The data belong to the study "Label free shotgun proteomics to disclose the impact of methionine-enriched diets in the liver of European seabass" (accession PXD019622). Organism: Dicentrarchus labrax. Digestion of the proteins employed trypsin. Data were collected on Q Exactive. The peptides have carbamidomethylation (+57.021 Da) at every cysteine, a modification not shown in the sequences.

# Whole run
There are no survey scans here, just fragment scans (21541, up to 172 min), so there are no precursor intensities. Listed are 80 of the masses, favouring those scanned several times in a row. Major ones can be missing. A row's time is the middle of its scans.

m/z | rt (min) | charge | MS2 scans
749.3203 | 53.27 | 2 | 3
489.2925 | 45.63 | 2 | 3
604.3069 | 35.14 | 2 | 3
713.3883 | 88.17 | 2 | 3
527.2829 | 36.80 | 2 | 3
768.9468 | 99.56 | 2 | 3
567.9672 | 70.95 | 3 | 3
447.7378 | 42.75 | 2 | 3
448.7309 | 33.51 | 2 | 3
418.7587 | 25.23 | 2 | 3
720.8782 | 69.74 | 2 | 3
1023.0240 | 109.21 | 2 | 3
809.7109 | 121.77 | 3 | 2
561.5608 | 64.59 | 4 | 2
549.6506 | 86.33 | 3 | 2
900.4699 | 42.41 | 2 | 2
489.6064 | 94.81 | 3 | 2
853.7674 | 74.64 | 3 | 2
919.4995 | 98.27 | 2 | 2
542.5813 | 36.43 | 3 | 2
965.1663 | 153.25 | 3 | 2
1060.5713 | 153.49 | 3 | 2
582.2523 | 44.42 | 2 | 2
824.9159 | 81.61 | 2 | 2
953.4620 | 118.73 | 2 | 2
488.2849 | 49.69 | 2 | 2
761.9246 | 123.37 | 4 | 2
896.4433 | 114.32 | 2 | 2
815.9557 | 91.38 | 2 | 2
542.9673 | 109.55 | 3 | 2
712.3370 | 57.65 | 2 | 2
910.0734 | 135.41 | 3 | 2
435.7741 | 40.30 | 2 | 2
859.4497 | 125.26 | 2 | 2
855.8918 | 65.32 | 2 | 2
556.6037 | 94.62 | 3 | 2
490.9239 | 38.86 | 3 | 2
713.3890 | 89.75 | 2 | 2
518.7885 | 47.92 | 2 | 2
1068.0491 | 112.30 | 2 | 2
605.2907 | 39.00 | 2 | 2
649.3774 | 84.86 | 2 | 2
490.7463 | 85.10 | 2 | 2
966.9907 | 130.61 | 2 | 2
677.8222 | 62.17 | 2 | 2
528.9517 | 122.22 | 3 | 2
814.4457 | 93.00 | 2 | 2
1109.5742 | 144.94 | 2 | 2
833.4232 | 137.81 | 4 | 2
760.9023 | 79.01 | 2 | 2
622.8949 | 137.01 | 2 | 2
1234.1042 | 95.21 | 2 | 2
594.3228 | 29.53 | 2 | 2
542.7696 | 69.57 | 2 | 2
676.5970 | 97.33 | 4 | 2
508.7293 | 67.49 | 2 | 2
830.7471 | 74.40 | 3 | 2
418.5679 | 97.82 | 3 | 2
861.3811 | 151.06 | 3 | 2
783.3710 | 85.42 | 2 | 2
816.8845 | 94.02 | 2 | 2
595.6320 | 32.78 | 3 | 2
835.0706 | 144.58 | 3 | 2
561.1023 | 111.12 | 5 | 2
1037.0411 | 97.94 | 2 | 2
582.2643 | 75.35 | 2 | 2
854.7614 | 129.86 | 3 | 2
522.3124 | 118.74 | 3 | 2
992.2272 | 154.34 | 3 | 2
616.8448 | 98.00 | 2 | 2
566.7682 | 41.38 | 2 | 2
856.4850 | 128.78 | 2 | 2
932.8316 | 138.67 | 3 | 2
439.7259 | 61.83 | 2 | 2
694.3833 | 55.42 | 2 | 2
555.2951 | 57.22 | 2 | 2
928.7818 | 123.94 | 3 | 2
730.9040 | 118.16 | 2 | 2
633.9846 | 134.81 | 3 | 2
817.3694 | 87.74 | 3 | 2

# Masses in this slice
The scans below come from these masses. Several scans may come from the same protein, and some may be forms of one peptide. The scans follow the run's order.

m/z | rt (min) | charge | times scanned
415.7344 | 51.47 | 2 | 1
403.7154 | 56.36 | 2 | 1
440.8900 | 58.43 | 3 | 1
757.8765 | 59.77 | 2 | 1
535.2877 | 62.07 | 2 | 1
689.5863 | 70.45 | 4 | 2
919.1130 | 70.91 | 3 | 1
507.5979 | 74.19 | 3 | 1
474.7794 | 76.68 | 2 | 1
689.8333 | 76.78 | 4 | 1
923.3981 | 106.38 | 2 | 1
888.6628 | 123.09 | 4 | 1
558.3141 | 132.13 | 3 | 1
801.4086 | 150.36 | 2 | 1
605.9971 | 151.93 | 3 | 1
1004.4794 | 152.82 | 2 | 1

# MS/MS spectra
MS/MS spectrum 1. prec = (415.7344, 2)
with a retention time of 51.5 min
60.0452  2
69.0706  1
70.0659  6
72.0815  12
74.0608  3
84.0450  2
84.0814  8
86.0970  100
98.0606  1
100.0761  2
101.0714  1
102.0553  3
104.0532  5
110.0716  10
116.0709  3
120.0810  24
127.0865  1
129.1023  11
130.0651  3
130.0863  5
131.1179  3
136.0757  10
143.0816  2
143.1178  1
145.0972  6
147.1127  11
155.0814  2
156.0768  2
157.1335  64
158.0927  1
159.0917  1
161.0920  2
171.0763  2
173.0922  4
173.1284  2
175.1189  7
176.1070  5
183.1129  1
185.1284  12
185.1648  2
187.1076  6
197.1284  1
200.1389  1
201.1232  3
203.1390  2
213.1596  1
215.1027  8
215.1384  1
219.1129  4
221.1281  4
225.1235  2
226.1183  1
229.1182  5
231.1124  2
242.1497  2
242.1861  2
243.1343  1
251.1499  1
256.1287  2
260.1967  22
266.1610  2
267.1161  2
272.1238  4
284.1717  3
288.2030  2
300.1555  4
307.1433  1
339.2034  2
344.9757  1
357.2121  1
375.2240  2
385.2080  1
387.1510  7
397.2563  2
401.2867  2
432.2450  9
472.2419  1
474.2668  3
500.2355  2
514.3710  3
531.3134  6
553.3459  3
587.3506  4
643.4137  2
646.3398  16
Interpreted peaks:
147.1127	y(1)
260.1967	y(2)
375.2240	y(3)
432.2450	y(4)
531.3134	y(5)
266.1610	y(5)²⁺
646.3398	y(6)
185.1284	b(2)
300.1555	b(3)
129.1023	y(1)-H2O
130.0863	y(1)-NH3
242.1861	y(2)-H2O
357.2121	y(3)-H2O
157.1335	a(2)
187.1076	DV-CO internal
201.1232	LD-CO internal
215.1027	DV internal
229.1182	LD internal
272.1238	DVG internal
385.2080	LDVG internal
387.1510	DVGD internal
72.0815	imm. V
84.0814	imm. K-NH3
86.0970	imm. L/I
Best hit: ALDVGDLK, probability 99%

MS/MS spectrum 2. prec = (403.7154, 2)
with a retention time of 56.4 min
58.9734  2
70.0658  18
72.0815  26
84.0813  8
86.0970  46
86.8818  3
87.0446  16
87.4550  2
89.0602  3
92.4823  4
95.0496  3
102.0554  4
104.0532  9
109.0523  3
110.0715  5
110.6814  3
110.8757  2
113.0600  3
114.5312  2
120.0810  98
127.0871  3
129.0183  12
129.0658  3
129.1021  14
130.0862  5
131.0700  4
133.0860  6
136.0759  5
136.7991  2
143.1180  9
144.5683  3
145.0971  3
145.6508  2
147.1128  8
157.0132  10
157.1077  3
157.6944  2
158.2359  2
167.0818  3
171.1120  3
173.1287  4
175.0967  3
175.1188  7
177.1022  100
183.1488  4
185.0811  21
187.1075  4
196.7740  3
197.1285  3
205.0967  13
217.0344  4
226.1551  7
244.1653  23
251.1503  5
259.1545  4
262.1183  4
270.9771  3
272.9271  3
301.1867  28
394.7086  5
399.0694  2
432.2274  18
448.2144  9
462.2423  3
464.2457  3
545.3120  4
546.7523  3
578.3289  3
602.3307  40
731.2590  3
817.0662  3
Interpreted peaks:
147.1128	y(1)
244.1653	y(2)
301.1867	y(3)
432.2274	y(4)
545.3120	y(5)
602.3307	y(6)
205.0967	b(2)
262.1183	b(3)
129.1021	y(1)-H2O
130.0862	y(1)-NH3
226.1551	y(2)-H2O
177.1022	a(2)
394.7086	precursor-H2O²⁺
143.1180	GI-CO internal
171.1120	GI internal
70.0658	imm. P
84.0813	imm. K-NH3
86.0970	imm. L/I
104.0532	imm. M
120.0810	imm. F
Best hit: GFGIMGPK, probability 99%

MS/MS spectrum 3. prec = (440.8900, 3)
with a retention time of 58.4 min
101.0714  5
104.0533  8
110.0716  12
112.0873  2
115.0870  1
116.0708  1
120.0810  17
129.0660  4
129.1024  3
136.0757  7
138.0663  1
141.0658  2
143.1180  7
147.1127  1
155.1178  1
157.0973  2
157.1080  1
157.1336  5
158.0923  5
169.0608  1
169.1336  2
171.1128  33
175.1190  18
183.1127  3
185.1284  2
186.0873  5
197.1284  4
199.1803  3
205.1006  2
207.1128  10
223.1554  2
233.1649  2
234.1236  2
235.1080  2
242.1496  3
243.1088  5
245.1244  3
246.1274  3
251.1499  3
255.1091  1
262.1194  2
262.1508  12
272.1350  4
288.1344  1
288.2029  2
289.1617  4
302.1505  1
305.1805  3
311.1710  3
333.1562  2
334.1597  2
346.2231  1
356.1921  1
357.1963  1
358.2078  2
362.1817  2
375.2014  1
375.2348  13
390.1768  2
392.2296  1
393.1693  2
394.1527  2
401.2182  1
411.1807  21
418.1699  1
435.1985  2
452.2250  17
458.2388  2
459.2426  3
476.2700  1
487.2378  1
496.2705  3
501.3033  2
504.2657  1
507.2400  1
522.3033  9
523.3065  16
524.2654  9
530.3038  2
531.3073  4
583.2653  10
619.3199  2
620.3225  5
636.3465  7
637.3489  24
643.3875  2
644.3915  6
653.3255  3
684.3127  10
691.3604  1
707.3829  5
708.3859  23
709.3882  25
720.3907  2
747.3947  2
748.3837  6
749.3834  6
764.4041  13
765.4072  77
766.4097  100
Interpreted peaks:
175.1190	y(1)
289.1617	y(2)
452.2250	y(3)
583.2653	y(4)
684.3127	y(5)
411.1807	b(3)
524.2654	b(4)
637.3489	b(5)
157.1080	y(1)-H2O
158.0923	y(1)-NH3
272.1350	y(2)-NH3
435.1985	y(3)-NH3
393.1693	b(3)-H2O
720.3907	b(6)-H2O
246.1274	a(2)
496.2705	a(4)
104.0533	imm. M
110.0716	imm. H
112.0873	imm. R-NH3
136.0757	imm. Y
Best hit: CLHIITMYNR, probability 99%

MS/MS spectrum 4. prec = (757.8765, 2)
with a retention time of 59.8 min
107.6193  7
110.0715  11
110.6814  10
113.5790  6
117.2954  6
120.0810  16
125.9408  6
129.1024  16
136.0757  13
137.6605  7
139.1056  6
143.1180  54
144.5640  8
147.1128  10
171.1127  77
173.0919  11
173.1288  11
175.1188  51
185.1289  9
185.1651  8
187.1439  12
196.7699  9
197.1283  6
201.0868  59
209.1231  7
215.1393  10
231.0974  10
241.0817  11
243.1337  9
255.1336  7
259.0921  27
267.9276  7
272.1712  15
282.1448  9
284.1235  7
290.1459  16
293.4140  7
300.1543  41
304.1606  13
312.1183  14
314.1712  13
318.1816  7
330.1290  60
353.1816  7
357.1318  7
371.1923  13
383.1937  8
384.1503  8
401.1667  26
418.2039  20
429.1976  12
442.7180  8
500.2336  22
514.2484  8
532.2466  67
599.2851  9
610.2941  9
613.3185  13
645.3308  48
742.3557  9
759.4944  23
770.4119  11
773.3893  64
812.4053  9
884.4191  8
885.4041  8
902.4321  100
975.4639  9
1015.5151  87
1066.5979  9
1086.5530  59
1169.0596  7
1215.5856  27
Interpreted peaks:
175.1188	y(1)
290.1459	y(2)
418.2039	y(3)
532.2466	y(4)
645.3308	y(5)
773.3893	y(6)
902.4321	y(7)
1015.5151	y(8)
1086.5530	y(9)
1215.5856	y(10)
171.1127	b(2)
300.1543	b(3)
429.1976	b(4)
500.2336	b(5)
613.3185	b(6)
742.3557	b(7)
884.4191	y(7)-H2O
885.4041	y(7)-NH3
442.7180	y(7)-H2O²⁺
282.1448	b(3)-H2O
143.1180	a(2)
173.0919	AE-CO internal
185.1289	AL internal
201.0868	AE internal
215.1393	LE-CO internal
231.0974	EE-CO internal
241.0817	EE-H2O internal
243.1337	LE internal
259.0921	EE internal
312.1183	AEE-H2O internal
314.1712	EAL internal
330.1290	AEE internal
353.1816	LEQ-H2O internal
371.1923	LEQ internal
401.1667	AEEA internal
Best hit: VAEEALEQINQDR, probability 99%

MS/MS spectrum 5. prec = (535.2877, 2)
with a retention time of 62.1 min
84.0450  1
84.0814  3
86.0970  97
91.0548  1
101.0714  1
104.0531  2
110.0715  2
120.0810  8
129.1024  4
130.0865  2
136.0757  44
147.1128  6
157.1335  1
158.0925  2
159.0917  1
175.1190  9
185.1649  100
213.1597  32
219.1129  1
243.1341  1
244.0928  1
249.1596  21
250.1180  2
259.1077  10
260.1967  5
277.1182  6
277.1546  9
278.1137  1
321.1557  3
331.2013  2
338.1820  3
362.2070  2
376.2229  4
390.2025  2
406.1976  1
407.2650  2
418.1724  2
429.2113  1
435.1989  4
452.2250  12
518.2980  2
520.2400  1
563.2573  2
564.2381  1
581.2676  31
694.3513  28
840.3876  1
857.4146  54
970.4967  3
Interpreted peaks:
175.1190	y(1)
338.1820	y(2)
452.2250	y(3)
581.2676	y(4)
694.3513	y(5)
857.4146	y(6)
429.2113	y(6)²⁺
970.4967	y(7)
213.1597	b(2)
376.2229	b(3)
158.0925	y(1)-NH3
321.1557	y(2)-NH3
435.1989	y(3)-NH3
563.2573	y(4)-H2O
564.2381	y(4)-NH3
840.3876	y(6)-NH3
185.1649	a(2)
243.1341	LE internal
244.0928	EN internal
249.1596	IY-CO internal
250.1180	NY-CO internal
277.1546	IY internal
278.1137	NY internal
406.1976	YLE internal
520.2400	YLEN internal
84.0450	imm. E-H2O
86.0970	imm. L/I
136.0757	imm. Y
Best hit: VIYLENYR, probability 99%

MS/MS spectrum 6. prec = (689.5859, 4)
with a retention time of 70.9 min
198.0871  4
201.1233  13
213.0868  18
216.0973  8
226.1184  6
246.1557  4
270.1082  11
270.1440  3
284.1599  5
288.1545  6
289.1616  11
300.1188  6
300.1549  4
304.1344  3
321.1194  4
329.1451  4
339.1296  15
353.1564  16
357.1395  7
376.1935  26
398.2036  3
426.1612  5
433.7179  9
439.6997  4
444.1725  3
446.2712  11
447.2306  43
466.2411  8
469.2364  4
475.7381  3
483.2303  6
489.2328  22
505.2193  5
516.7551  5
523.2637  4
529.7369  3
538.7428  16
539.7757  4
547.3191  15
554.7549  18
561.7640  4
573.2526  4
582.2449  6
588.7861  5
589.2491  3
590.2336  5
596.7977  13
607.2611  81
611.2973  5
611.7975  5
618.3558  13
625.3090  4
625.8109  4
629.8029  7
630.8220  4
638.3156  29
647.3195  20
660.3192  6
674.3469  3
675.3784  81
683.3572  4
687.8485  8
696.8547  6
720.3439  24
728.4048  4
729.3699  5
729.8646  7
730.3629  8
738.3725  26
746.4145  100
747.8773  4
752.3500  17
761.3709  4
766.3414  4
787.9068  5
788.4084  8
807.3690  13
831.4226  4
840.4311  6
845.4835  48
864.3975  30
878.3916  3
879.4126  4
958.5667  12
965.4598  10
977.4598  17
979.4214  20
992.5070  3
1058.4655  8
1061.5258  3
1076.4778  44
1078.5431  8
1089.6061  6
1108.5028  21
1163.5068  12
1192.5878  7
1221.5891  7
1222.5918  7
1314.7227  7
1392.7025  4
Interpreted peaks:
289.1616	y(3)
376.1935	y(4)
447.2306	y(5)
607.2611	y(6)
304.1344	y(6)²⁺
720.3439	y(7)
807.3690	y(8)
864.3975	y(9)
979.4214	y(10)
1076.4778	y(11)
538.7428	y(11)²⁺
1163.5068	y(12)
216.0973	b(2)
353.1564	b(3)
466.2411	b(4)
523.2637	b(5)
660.3192	b(6)
761.3709	b(7)
965.4598	b(9)
483.2303	b(9)²⁺
1078.5431	b(10)
539.7757	b(10)²⁺
1192.5878	b(11)
596.7977	b(11)²⁺
398.2036	b(11)³⁺
647.3195	b(12)²⁺
1392.7025	b(13)
696.8547	b(13)²⁺
840.4311	b(16)²⁺
589.2491	y(6)-H2O
590.2336	y(6)-NH3
1058.4655	y(11)-H2O
529.7369	y(11)-H2O²⁺
573.2526	y(12)-H2O²⁺
198.0871	b(2)-H2O
1061.5258	b(10)-NH3
638.3156	b(12)-H2O²⁺
687.8485	b(13)-H2O²⁺
738.3725	b(14)-H2O²⁺
787.9068	b(15)-H2O²⁺
831.4226	b(16)-H2O²⁺
201.1233	TV internal
213.0868	PD internal
270.1082	PDG internal
270.1440	TVS-H2O internal
284.1599	VSP internal
288.1545	TVS internal
300.1188	SPD internal
357.1395	SPDG internal
788.4084	b(15)-H2O²⁺ 13C
Best hit: TNHIGHTGFLNTVTVSPDGSLCASGGR, probability 99%
Apparently also in the isolation window: VAMANHQPQMLVAGATSIAR (3+, m/z 689.36): y(2) 246.1557, y(4) 446.2712, y(5) 547.3191, y(6) 618.3558, y(7) 675.3784, y(8) 746.4145, b(7) 752.3500, y(9) 845.4835, y(10) 958.5667, b(9) 977.4598, y(11) 1089.6061, b(10) 1108.5028, b(11) 1221.5891, y(13) 1314.7227

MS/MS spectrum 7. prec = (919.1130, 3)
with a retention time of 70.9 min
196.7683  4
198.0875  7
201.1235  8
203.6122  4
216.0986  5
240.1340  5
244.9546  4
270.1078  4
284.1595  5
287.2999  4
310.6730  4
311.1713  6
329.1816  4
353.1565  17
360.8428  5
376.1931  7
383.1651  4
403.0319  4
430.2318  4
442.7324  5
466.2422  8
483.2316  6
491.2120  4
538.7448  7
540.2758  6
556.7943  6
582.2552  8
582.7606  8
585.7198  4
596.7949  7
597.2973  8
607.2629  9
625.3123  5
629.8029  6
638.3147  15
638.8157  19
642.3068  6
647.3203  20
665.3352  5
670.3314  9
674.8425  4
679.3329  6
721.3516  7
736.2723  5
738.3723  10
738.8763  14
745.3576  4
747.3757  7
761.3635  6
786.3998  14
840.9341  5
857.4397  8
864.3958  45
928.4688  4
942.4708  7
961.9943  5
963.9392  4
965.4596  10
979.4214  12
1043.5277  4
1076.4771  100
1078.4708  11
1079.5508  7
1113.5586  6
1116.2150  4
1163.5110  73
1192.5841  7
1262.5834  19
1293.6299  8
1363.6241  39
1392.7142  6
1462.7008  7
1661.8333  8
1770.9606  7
The same neutral mass as scan 6, in a different charge state and at about the same time. The peaks in common include scan 6's b(13), y(4), y(6), y(9), y(10), y(11), y(11)²⁺ and y(12).
Interpreted peaks:
376.1931	y(4)
607.2629	y(6)
864.3958	y(9)
979.4214	y(10)
1076.4771	y(11)
538.7448	y(11)²⁺
1163.5110	y(12)
582.2552	y(12)²⁺
1262.5834	y(13)
1363.6241	y(14)
1462.7008	y(15)
216.0986	b(2)
353.1565	b(3)
466.2422	b(4)
761.3635	b(7)
965.4596	b(9)
483.2316	b(9)²⁺
1192.5841	b(11)
596.7949	b(11)²⁺
1293.6299	b(12)
647.3203	b(12)²⁺
1392.7142	b(13)
747.3757	b(14)²⁺
198.0875	b(2)-H2O
642.3068	b(6)-H2O
638.3147	b(12)-H2O²⁺
638.8157	b(12)-NH3²⁺
738.3723	b(14)-H2O²⁺
1661.8333	b(16)-H2O
201.1235	TV internal
270.1078	PDG internal
284.1595	VSP internal
311.1713	LNT-H2O internal
329.1816	LNT internal
582.7606	y(12)²⁺ 13C
597.2973	b(11)²⁺ 13C
738.8763	b(14)-H2O²⁺ 13C
Best hit: TNHIGHTGFLNTVTVSPDGSLCASGGR, probability 99%

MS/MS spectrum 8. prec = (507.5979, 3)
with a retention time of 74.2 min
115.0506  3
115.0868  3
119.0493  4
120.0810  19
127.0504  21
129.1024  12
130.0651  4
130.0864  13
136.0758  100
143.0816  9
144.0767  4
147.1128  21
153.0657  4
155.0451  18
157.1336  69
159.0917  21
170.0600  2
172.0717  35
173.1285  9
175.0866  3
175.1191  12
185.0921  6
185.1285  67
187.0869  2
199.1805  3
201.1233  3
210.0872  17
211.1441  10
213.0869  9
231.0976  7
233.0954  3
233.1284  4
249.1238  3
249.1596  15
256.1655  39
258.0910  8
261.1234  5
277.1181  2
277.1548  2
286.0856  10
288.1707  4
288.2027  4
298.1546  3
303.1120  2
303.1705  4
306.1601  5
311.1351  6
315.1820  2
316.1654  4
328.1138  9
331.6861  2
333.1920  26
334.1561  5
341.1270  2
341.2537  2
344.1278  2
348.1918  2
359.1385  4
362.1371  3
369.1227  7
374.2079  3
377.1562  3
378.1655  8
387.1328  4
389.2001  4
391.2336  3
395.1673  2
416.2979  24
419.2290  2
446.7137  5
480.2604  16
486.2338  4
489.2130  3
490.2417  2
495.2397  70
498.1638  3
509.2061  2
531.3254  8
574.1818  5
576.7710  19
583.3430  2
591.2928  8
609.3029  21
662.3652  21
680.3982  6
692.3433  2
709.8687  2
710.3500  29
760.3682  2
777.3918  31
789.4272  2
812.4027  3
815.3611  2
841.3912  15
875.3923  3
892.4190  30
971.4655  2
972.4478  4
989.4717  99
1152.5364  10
Interpreted peaks:
175.1191	y(1)
288.2027	y(2)
416.2979	y(3)
531.3254	y(4)
662.3652	y(5)
331.6861	y(5)²⁺
777.3918	y(6)
389.2001	y(6)²⁺
892.4190	y(7)
446.7137	y(7)²⁺
989.4717	y(8)
495.2397	y(8)²⁺
1152.5364	y(9)
576.7710	y(9)²⁺
185.1285	b(2)
256.1655	b(3)
760.3682	y(6)-NH3
875.3923	y(7)-NH3
971.4655	y(8)-H2O
486.2338	y(8)-H2O²⁺
972.4478	b(9)-H2O
157.1336	a(2)
115.0868	AA-CO internal
143.0816	AA internal
185.0921	PD-CO internal
213.0869	PD internal
233.1284	YP-CO internal
249.1596	LY-CO internal
261.1234	YP internal
277.1548	LY internal
328.1138	PDD internal
348.1918	ALY internal
374.2079	LYP internal
419.2290	AALY internal
574.1818	PDDMD internal
136.0758	imm. Y
Best hit: IAALYPDDMDKLR, probability 99%

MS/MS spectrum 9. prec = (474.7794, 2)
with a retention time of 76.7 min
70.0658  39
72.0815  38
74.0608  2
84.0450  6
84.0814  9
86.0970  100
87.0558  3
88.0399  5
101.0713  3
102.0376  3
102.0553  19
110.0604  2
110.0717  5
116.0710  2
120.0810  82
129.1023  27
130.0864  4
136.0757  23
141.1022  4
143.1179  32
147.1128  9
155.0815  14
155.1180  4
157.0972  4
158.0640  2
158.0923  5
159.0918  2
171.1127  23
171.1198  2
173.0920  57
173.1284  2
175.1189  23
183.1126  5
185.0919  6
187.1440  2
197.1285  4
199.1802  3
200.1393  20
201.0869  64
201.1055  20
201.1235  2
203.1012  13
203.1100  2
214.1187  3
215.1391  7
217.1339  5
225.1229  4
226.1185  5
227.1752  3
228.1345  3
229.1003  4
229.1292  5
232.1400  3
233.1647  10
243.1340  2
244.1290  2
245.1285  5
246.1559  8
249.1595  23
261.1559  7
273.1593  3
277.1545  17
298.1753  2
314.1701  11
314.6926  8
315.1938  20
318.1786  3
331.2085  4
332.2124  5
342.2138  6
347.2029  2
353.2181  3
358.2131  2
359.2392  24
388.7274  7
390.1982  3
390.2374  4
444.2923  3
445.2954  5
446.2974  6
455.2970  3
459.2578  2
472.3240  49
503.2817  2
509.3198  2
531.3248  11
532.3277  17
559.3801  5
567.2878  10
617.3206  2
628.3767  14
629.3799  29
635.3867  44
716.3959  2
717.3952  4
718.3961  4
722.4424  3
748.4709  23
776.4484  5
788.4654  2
Interpreted peaks:
175.1189	y(1)
246.1559	y(2)
359.2392	y(3)
472.3240	y(4)
635.3867	y(5)
748.4709	y(6)
201.0869	b(2)
314.1701	b(3)
158.0923	y(1)-NH3
229.1292	y(2)-NH3
342.2138	y(3)-NH3
455.2970	y(4)-NH3
173.0920	a(2)
390.2374	LYI internal
84.0450	imm. E-H2O
86.0970	imm. L/I
102.0553	imm. E
136.0757	imm. Y
Best hit: AELYILAR, probability 99%

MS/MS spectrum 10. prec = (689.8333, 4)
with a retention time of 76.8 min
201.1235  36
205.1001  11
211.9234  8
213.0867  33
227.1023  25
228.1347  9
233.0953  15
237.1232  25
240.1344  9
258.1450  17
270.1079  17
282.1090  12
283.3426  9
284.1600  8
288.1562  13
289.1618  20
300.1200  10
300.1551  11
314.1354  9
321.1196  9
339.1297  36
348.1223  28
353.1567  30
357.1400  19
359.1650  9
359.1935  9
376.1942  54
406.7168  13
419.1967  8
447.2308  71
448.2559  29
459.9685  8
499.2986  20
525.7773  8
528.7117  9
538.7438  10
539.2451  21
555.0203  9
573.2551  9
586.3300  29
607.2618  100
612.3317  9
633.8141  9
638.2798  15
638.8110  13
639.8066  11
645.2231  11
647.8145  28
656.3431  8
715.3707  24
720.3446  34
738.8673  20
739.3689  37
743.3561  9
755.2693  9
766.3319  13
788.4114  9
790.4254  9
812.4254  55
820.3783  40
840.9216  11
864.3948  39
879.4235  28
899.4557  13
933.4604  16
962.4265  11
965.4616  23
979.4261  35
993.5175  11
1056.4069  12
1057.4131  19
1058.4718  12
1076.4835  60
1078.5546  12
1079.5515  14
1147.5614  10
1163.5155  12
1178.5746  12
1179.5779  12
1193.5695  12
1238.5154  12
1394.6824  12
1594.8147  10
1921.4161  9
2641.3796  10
Relative to scan 7, the neutral mass is about 0.99 Da heavier. Shared peaks include that scan's b(9), y(4), y(6), y(9), y(10), y(11), y(11)²⁺ and y(12). Moved by the same mass, divided by the ion's charge: that scan's b(11) to 1193.5695, b(12)²⁺ to 647.8145.
Interpreted peaks:
289.1618	y(3)
376.1942	y(4)
447.2308	y(5)
607.2618	y(6)
720.3446	y(7)
864.3948	y(9)
979.4261	y(10)
1076.4835	y(11)
538.7438	y(11)²⁺
1163.5155	y(12)
353.1567	b(3)
965.4616	b(9)
1193.5695	b(11)
647.8145	b(12)²⁺
840.9216	b(16)²⁺
359.1650	y(4)-NH3
1058.4718	y(11)-H2O
573.2551	y(12)-H2O²⁺
743.3561	b(7)-H2O
638.8110	b(12)-H2O²⁺
738.8673	b(14)-H2O²⁺
201.1235	TV internal
213.0867	PD internal
240.1344	GSL-H2O internal
258.1450	GSL internal
270.1079	PDG internal
282.1090	SPD-H2O internal
284.1600	VSP internal
288.1562	TVS internal
300.1200	SPD internal
357.1400	SPDG internal
Best hit: TNHIGHTGFLN(+0.98)TVTVSPDGSLCASGGR, probability 98%

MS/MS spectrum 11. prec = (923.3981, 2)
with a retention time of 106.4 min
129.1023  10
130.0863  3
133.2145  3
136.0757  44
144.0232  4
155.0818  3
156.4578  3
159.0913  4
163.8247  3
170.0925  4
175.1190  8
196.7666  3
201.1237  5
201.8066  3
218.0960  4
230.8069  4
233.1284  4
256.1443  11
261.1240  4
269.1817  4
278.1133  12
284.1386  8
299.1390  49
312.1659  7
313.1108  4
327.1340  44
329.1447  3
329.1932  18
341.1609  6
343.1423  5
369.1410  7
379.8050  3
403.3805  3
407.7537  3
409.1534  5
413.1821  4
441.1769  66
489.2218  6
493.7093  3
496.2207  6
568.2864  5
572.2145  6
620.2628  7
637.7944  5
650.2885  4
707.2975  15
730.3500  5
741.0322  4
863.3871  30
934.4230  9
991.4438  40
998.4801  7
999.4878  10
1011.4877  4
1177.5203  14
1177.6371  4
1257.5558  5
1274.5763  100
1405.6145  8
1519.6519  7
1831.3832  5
Interpreted peaks:
175.1190	y(1)
1519.6519	y(12)
327.1340	b(3)
299.1390	a(3)
136.0757	imm. Y
Best hit: DPNDYVCHSYSYGLR, probability 35%; none of these, probability 65%

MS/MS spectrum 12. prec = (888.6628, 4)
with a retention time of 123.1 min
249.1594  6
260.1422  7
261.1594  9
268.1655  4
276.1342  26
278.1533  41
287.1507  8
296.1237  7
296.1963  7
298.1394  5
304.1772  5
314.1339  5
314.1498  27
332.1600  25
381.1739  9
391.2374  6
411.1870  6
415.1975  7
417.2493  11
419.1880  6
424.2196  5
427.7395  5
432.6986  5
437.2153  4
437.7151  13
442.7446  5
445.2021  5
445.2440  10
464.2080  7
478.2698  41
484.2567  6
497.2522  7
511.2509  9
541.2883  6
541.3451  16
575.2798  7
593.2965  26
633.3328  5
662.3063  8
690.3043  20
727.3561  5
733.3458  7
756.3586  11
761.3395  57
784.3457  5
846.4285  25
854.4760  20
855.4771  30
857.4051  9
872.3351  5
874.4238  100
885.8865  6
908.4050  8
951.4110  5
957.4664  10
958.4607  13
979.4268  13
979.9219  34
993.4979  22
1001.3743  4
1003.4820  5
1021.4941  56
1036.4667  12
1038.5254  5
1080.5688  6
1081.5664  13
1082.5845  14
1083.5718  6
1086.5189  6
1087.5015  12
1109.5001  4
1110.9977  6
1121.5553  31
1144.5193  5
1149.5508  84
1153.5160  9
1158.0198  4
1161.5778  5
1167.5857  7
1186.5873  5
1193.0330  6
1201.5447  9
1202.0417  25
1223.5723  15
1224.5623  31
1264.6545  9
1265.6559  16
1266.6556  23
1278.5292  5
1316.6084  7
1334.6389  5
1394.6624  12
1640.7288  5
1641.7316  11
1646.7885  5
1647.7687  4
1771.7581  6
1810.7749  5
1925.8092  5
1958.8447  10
Interpreted peaks:
278.1533	y(2)
391.2374	y(3)
478.2698	y(4)
593.2965	y(5)
756.3586	y(6)
857.4051	y(7)
958.4607	y(8)
1087.5015	y(9)
1224.5623	y(10)
1394.6624	y(12)
1641.7316	y(14)
885.8865	y(15)²⁺
951.4110	y(16)²⁺
1958.8447	y(17)
979.9219	y(17)²⁺
1036.4667	y(18)²⁺
1153.5160	y(20)²⁺
1202.0417	y(21)²⁺
304.1772	b(2)
464.2080	b(3)
690.3043	b(5)
761.3395	b(6)
381.1739	b(6)²⁺
874.4238	b(7)
437.7151	b(7)²⁺
1021.4941	b(8)
511.2509	b(8)²⁺
1149.5508	b(9)
575.2798	b(9)²⁺
260.1422	y(2)-H2O
1144.5193	y(20)-H2O²⁺
1193.0330	y(21)-H2O²⁺
287.1507	b(2)-NH3
1003.4820	b(8)-H2O
1316.6084	b(11)-NH3
662.3063	a(5)
733.3458	a(6)
846.4285	a(7)
993.4979	a(8)
1121.5553	a(9)
261.1594	LF internal
276.1342	FQ internal
298.1394	PEA internal
314.1498	PSF-H2O internal
332.1600	PSF internal
437.2153	GIHE internal
445.2440	PSFL internal
Best hit: FRCPEALFQPSFLGMESCGIHETTYN(+0.98)SIMK, probability 90%

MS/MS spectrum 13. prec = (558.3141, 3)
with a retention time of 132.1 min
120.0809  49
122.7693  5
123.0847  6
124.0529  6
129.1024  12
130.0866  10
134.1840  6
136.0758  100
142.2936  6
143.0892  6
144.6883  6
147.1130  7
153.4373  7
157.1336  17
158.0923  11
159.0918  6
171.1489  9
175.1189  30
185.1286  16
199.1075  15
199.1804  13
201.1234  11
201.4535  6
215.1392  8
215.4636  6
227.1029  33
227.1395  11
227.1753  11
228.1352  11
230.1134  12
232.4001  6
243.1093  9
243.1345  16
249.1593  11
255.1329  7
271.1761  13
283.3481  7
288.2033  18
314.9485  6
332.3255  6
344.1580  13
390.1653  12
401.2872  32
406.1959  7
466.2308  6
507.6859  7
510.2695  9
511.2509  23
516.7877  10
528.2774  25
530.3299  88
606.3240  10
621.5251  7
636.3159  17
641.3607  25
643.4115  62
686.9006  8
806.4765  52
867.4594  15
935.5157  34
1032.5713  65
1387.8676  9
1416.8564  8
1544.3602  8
Interpreted peaks:
175.1189	y(1)
288.2033	y(2)
401.2872	y(3)
530.3299	y(4)
643.4115	y(5)
806.4765	y(6)
935.5157	y(7)
1032.5713	y(8)
516.7877	y(8)²⁺
185.1286	b(2)
528.2774	b(5)
641.3607	b(6)
867.4594	b(8)
158.0923	y(1)-NH3
271.1761	y(2)-NH3
510.2695	b(5)-H2O
511.2509	b(5)-NH3
157.1336	a(2)
199.1075	PE-CO internal
199.1804	LL-CO internal
215.1392	LE-CO internal
227.1029	PE internal
227.1753	LL internal
228.1352	NL internal
230.1134	TQ internal
243.1093	QN internal
243.1345	LE internal
344.1580	TQN internal
390.1653	PEY internal
406.1959	EYL internal
136.0758	imm. Y
Best hit: IATQNLPEYLELLR, probability 99%

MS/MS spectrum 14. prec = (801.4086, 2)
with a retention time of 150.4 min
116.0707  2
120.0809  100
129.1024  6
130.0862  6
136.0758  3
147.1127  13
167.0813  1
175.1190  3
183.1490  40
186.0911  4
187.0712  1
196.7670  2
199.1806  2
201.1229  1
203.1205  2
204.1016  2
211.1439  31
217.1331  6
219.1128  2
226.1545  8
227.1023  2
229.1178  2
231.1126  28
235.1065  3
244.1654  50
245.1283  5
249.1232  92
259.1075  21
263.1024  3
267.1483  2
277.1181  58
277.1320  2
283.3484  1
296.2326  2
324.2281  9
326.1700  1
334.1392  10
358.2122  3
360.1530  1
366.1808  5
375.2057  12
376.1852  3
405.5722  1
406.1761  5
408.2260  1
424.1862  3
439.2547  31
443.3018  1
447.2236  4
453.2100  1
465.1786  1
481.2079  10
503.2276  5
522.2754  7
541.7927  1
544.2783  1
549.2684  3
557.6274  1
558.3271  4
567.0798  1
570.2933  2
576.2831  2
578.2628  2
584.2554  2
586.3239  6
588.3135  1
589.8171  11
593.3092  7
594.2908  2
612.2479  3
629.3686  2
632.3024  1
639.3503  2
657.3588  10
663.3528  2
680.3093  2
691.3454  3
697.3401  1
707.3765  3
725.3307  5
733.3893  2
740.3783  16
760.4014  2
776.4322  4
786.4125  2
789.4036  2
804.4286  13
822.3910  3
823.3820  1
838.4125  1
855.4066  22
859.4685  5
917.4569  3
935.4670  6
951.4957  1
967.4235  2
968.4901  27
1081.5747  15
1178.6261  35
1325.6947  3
Interpreted peaks:
147.1127	y(1)
244.1654	y(2)
375.2057	y(3)
522.2754	y(4)
593.3092	y(5)
740.3783	y(6)
855.4066	y(7)
968.4901	y(8)
1081.5747	y(9)
1178.6261	y(10)
589.8171	y(10)²⁺
1325.6947	y(11)
663.3528	y(11)²⁺
277.1181	b(2)
424.1862	b(3)
129.1024	y(1)-H2O
130.0862	y(1)-NH3
226.1545	y(2)-H2O
576.2831	y(5)-NH3
259.1075	b(2)-H2O
406.1761	b(3)-H2O
503.2276	b(4)-H2O
249.1232	a(2)
183.1490	PL-CO internal
201.1229	LD-CO internal
211.1439	PL internal
217.1331	FP-CO internal
219.1128	FA internal
229.1178	LD internal
235.1065	DF-CO internal
245.1283	FP internal
263.1024	DF internal
324.2281	PLL internal
334.1392	DFA internal
358.2122	FPL internal
366.1808	FAF internal
376.1852	LDF internal
439.2547	PLLD internal
447.2236	LDFA internal
481.2079	DFAF internal
586.3239	PLLDF internal
657.3588	PLLDFA internal
120.0809	imm. F
Best hit: EFFPLLDFAFMPK, probability 99%

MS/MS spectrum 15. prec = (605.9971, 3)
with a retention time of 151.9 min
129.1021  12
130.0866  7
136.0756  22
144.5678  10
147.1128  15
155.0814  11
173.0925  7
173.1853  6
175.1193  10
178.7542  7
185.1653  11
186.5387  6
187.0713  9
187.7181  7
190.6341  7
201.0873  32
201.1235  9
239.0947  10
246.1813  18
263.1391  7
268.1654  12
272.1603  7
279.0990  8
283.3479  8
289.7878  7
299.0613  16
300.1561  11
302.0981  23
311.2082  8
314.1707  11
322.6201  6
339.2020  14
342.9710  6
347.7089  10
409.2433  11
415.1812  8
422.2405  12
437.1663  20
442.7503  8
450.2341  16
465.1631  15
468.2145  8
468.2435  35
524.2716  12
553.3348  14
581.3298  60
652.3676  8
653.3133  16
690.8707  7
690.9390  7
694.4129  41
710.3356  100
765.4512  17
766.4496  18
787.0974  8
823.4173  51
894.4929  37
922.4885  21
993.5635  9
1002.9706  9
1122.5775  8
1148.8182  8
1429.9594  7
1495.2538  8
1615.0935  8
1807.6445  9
Interpreted peaks:
147.1128	y(1)
246.1813	y(2)
409.2433	y(3)
524.2716	y(4)
653.3133	y(5)
710.3356	y(6)
823.4173	y(7)
922.4885	y(8)
1122.5775	y(10)
155.0814	b(2)
268.1654	b(3)
339.2020	b(4)
468.2435	b(5)
581.3298	b(6)
694.4129	b(7)
765.4512	b(8)
894.4929	b(9)
993.5635	b(10)
129.1021	y(1)-H2O
130.0866	y(1)-NH3
450.2341	b(5)-H2O
311.2082	a(4)
553.3348	a(6)
173.0925	AE-CO internal
187.0713	GE internal
201.0873	AE internal
263.1391	YV internal
279.0990	DY internal
300.1561	AEV internal
302.0981	GED internal
314.1707	LAE internal
415.1812	IGED internal
465.1631	GEDY internal
136.0756	imm. Y
Best hit: PGLAELIAEVIGEDYVK, probability 99%

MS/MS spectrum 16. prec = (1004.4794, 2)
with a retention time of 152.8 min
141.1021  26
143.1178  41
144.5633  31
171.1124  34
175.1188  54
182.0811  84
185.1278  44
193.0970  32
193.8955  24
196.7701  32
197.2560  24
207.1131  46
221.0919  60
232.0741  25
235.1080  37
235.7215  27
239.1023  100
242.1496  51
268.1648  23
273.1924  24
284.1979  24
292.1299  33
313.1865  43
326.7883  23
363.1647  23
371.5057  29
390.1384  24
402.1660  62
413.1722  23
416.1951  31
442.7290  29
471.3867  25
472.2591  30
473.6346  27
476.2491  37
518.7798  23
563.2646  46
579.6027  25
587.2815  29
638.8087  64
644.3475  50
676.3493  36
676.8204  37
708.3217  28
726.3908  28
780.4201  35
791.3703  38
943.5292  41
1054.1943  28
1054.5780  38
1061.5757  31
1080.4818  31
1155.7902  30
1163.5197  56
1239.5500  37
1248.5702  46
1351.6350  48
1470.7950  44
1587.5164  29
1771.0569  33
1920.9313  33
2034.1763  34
Interpreted peaks:
182.0811	y(1)
239.1023	y(2)
402.1660	y(3)
185.1278	b(2)
416.1951	b(4)
563.2646	b(5)
676.3493	b(6)
791.3703	b(7)
1080.4818	b(10)
1351.6350	b(13)
221.0919	y(2)-H2O
1163.5197	b(11)-H2O
242.1496	GLA internal
284.1979	LGL internal
292.1299	AYG internal
313.1865	GLAA internal
363.1647	AAYG internal
Best hit: LAACFLDSMATLGLAAYGY, probability 99%

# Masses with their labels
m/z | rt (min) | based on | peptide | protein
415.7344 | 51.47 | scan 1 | ALDVGDLK | tmem214
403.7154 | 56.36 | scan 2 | GFGIMGPK | tmem214
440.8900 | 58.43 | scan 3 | CLHIITMYNR | pygl
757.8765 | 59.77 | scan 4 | VAEEALEQINQDR | Cystatin fetuin-B-type domain-containing protein (A0A8C4H277)
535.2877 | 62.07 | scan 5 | VIYLENYR | pygl
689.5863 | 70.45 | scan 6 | TNHIGHTGFLNTVTVSPDGSLCASGGR | rack1
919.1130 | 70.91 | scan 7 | TNHIGHTGFLNTVTVSPDGSLCASGGR | rack1
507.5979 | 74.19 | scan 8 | IAALYPDDMDKLR | pygl
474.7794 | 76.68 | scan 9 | AELYILAR | asmtl
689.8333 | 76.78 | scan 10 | TNHIGHTGFLN(+0.98)TVTVSPDGSLCASGGR | rack1
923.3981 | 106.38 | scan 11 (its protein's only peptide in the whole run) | DPNDYVCHSYSYGLR (only a guess) | xpr1a, if the peptide is right (rests on one peptide)
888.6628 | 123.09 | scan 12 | FRCPEALFQPSFLGMESCGIHETTYN(+0.98)SIMK | Actin (Q6YI33)
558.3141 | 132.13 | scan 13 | IATQNLPEYLELLR | tmem214
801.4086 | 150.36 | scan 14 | EFFPLLDFAFMPK | tmem214
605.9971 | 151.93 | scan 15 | PGLAELIAEVIGEDYVK | pygl
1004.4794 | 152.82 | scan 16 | LAACFLDSMATLGLAAYGY | pygl

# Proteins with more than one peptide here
- Scans 1, 2, 13 and 14: 4 peptides of Transmembrane protein 214 (tmem214, A0A8C4DE24). These scans cover residues 115-122, 231-244 and 309-329 of its 685 residues.
- Scans 3, 5, 8, 15 and 16: 5 peptides of Alpha-1,4 glucan phosphorylase (pygl, A0A8C4IMS3). These scans cover residues 179-197, 452-464, 535-551, 618-627 and 680-687 of its 892 residues.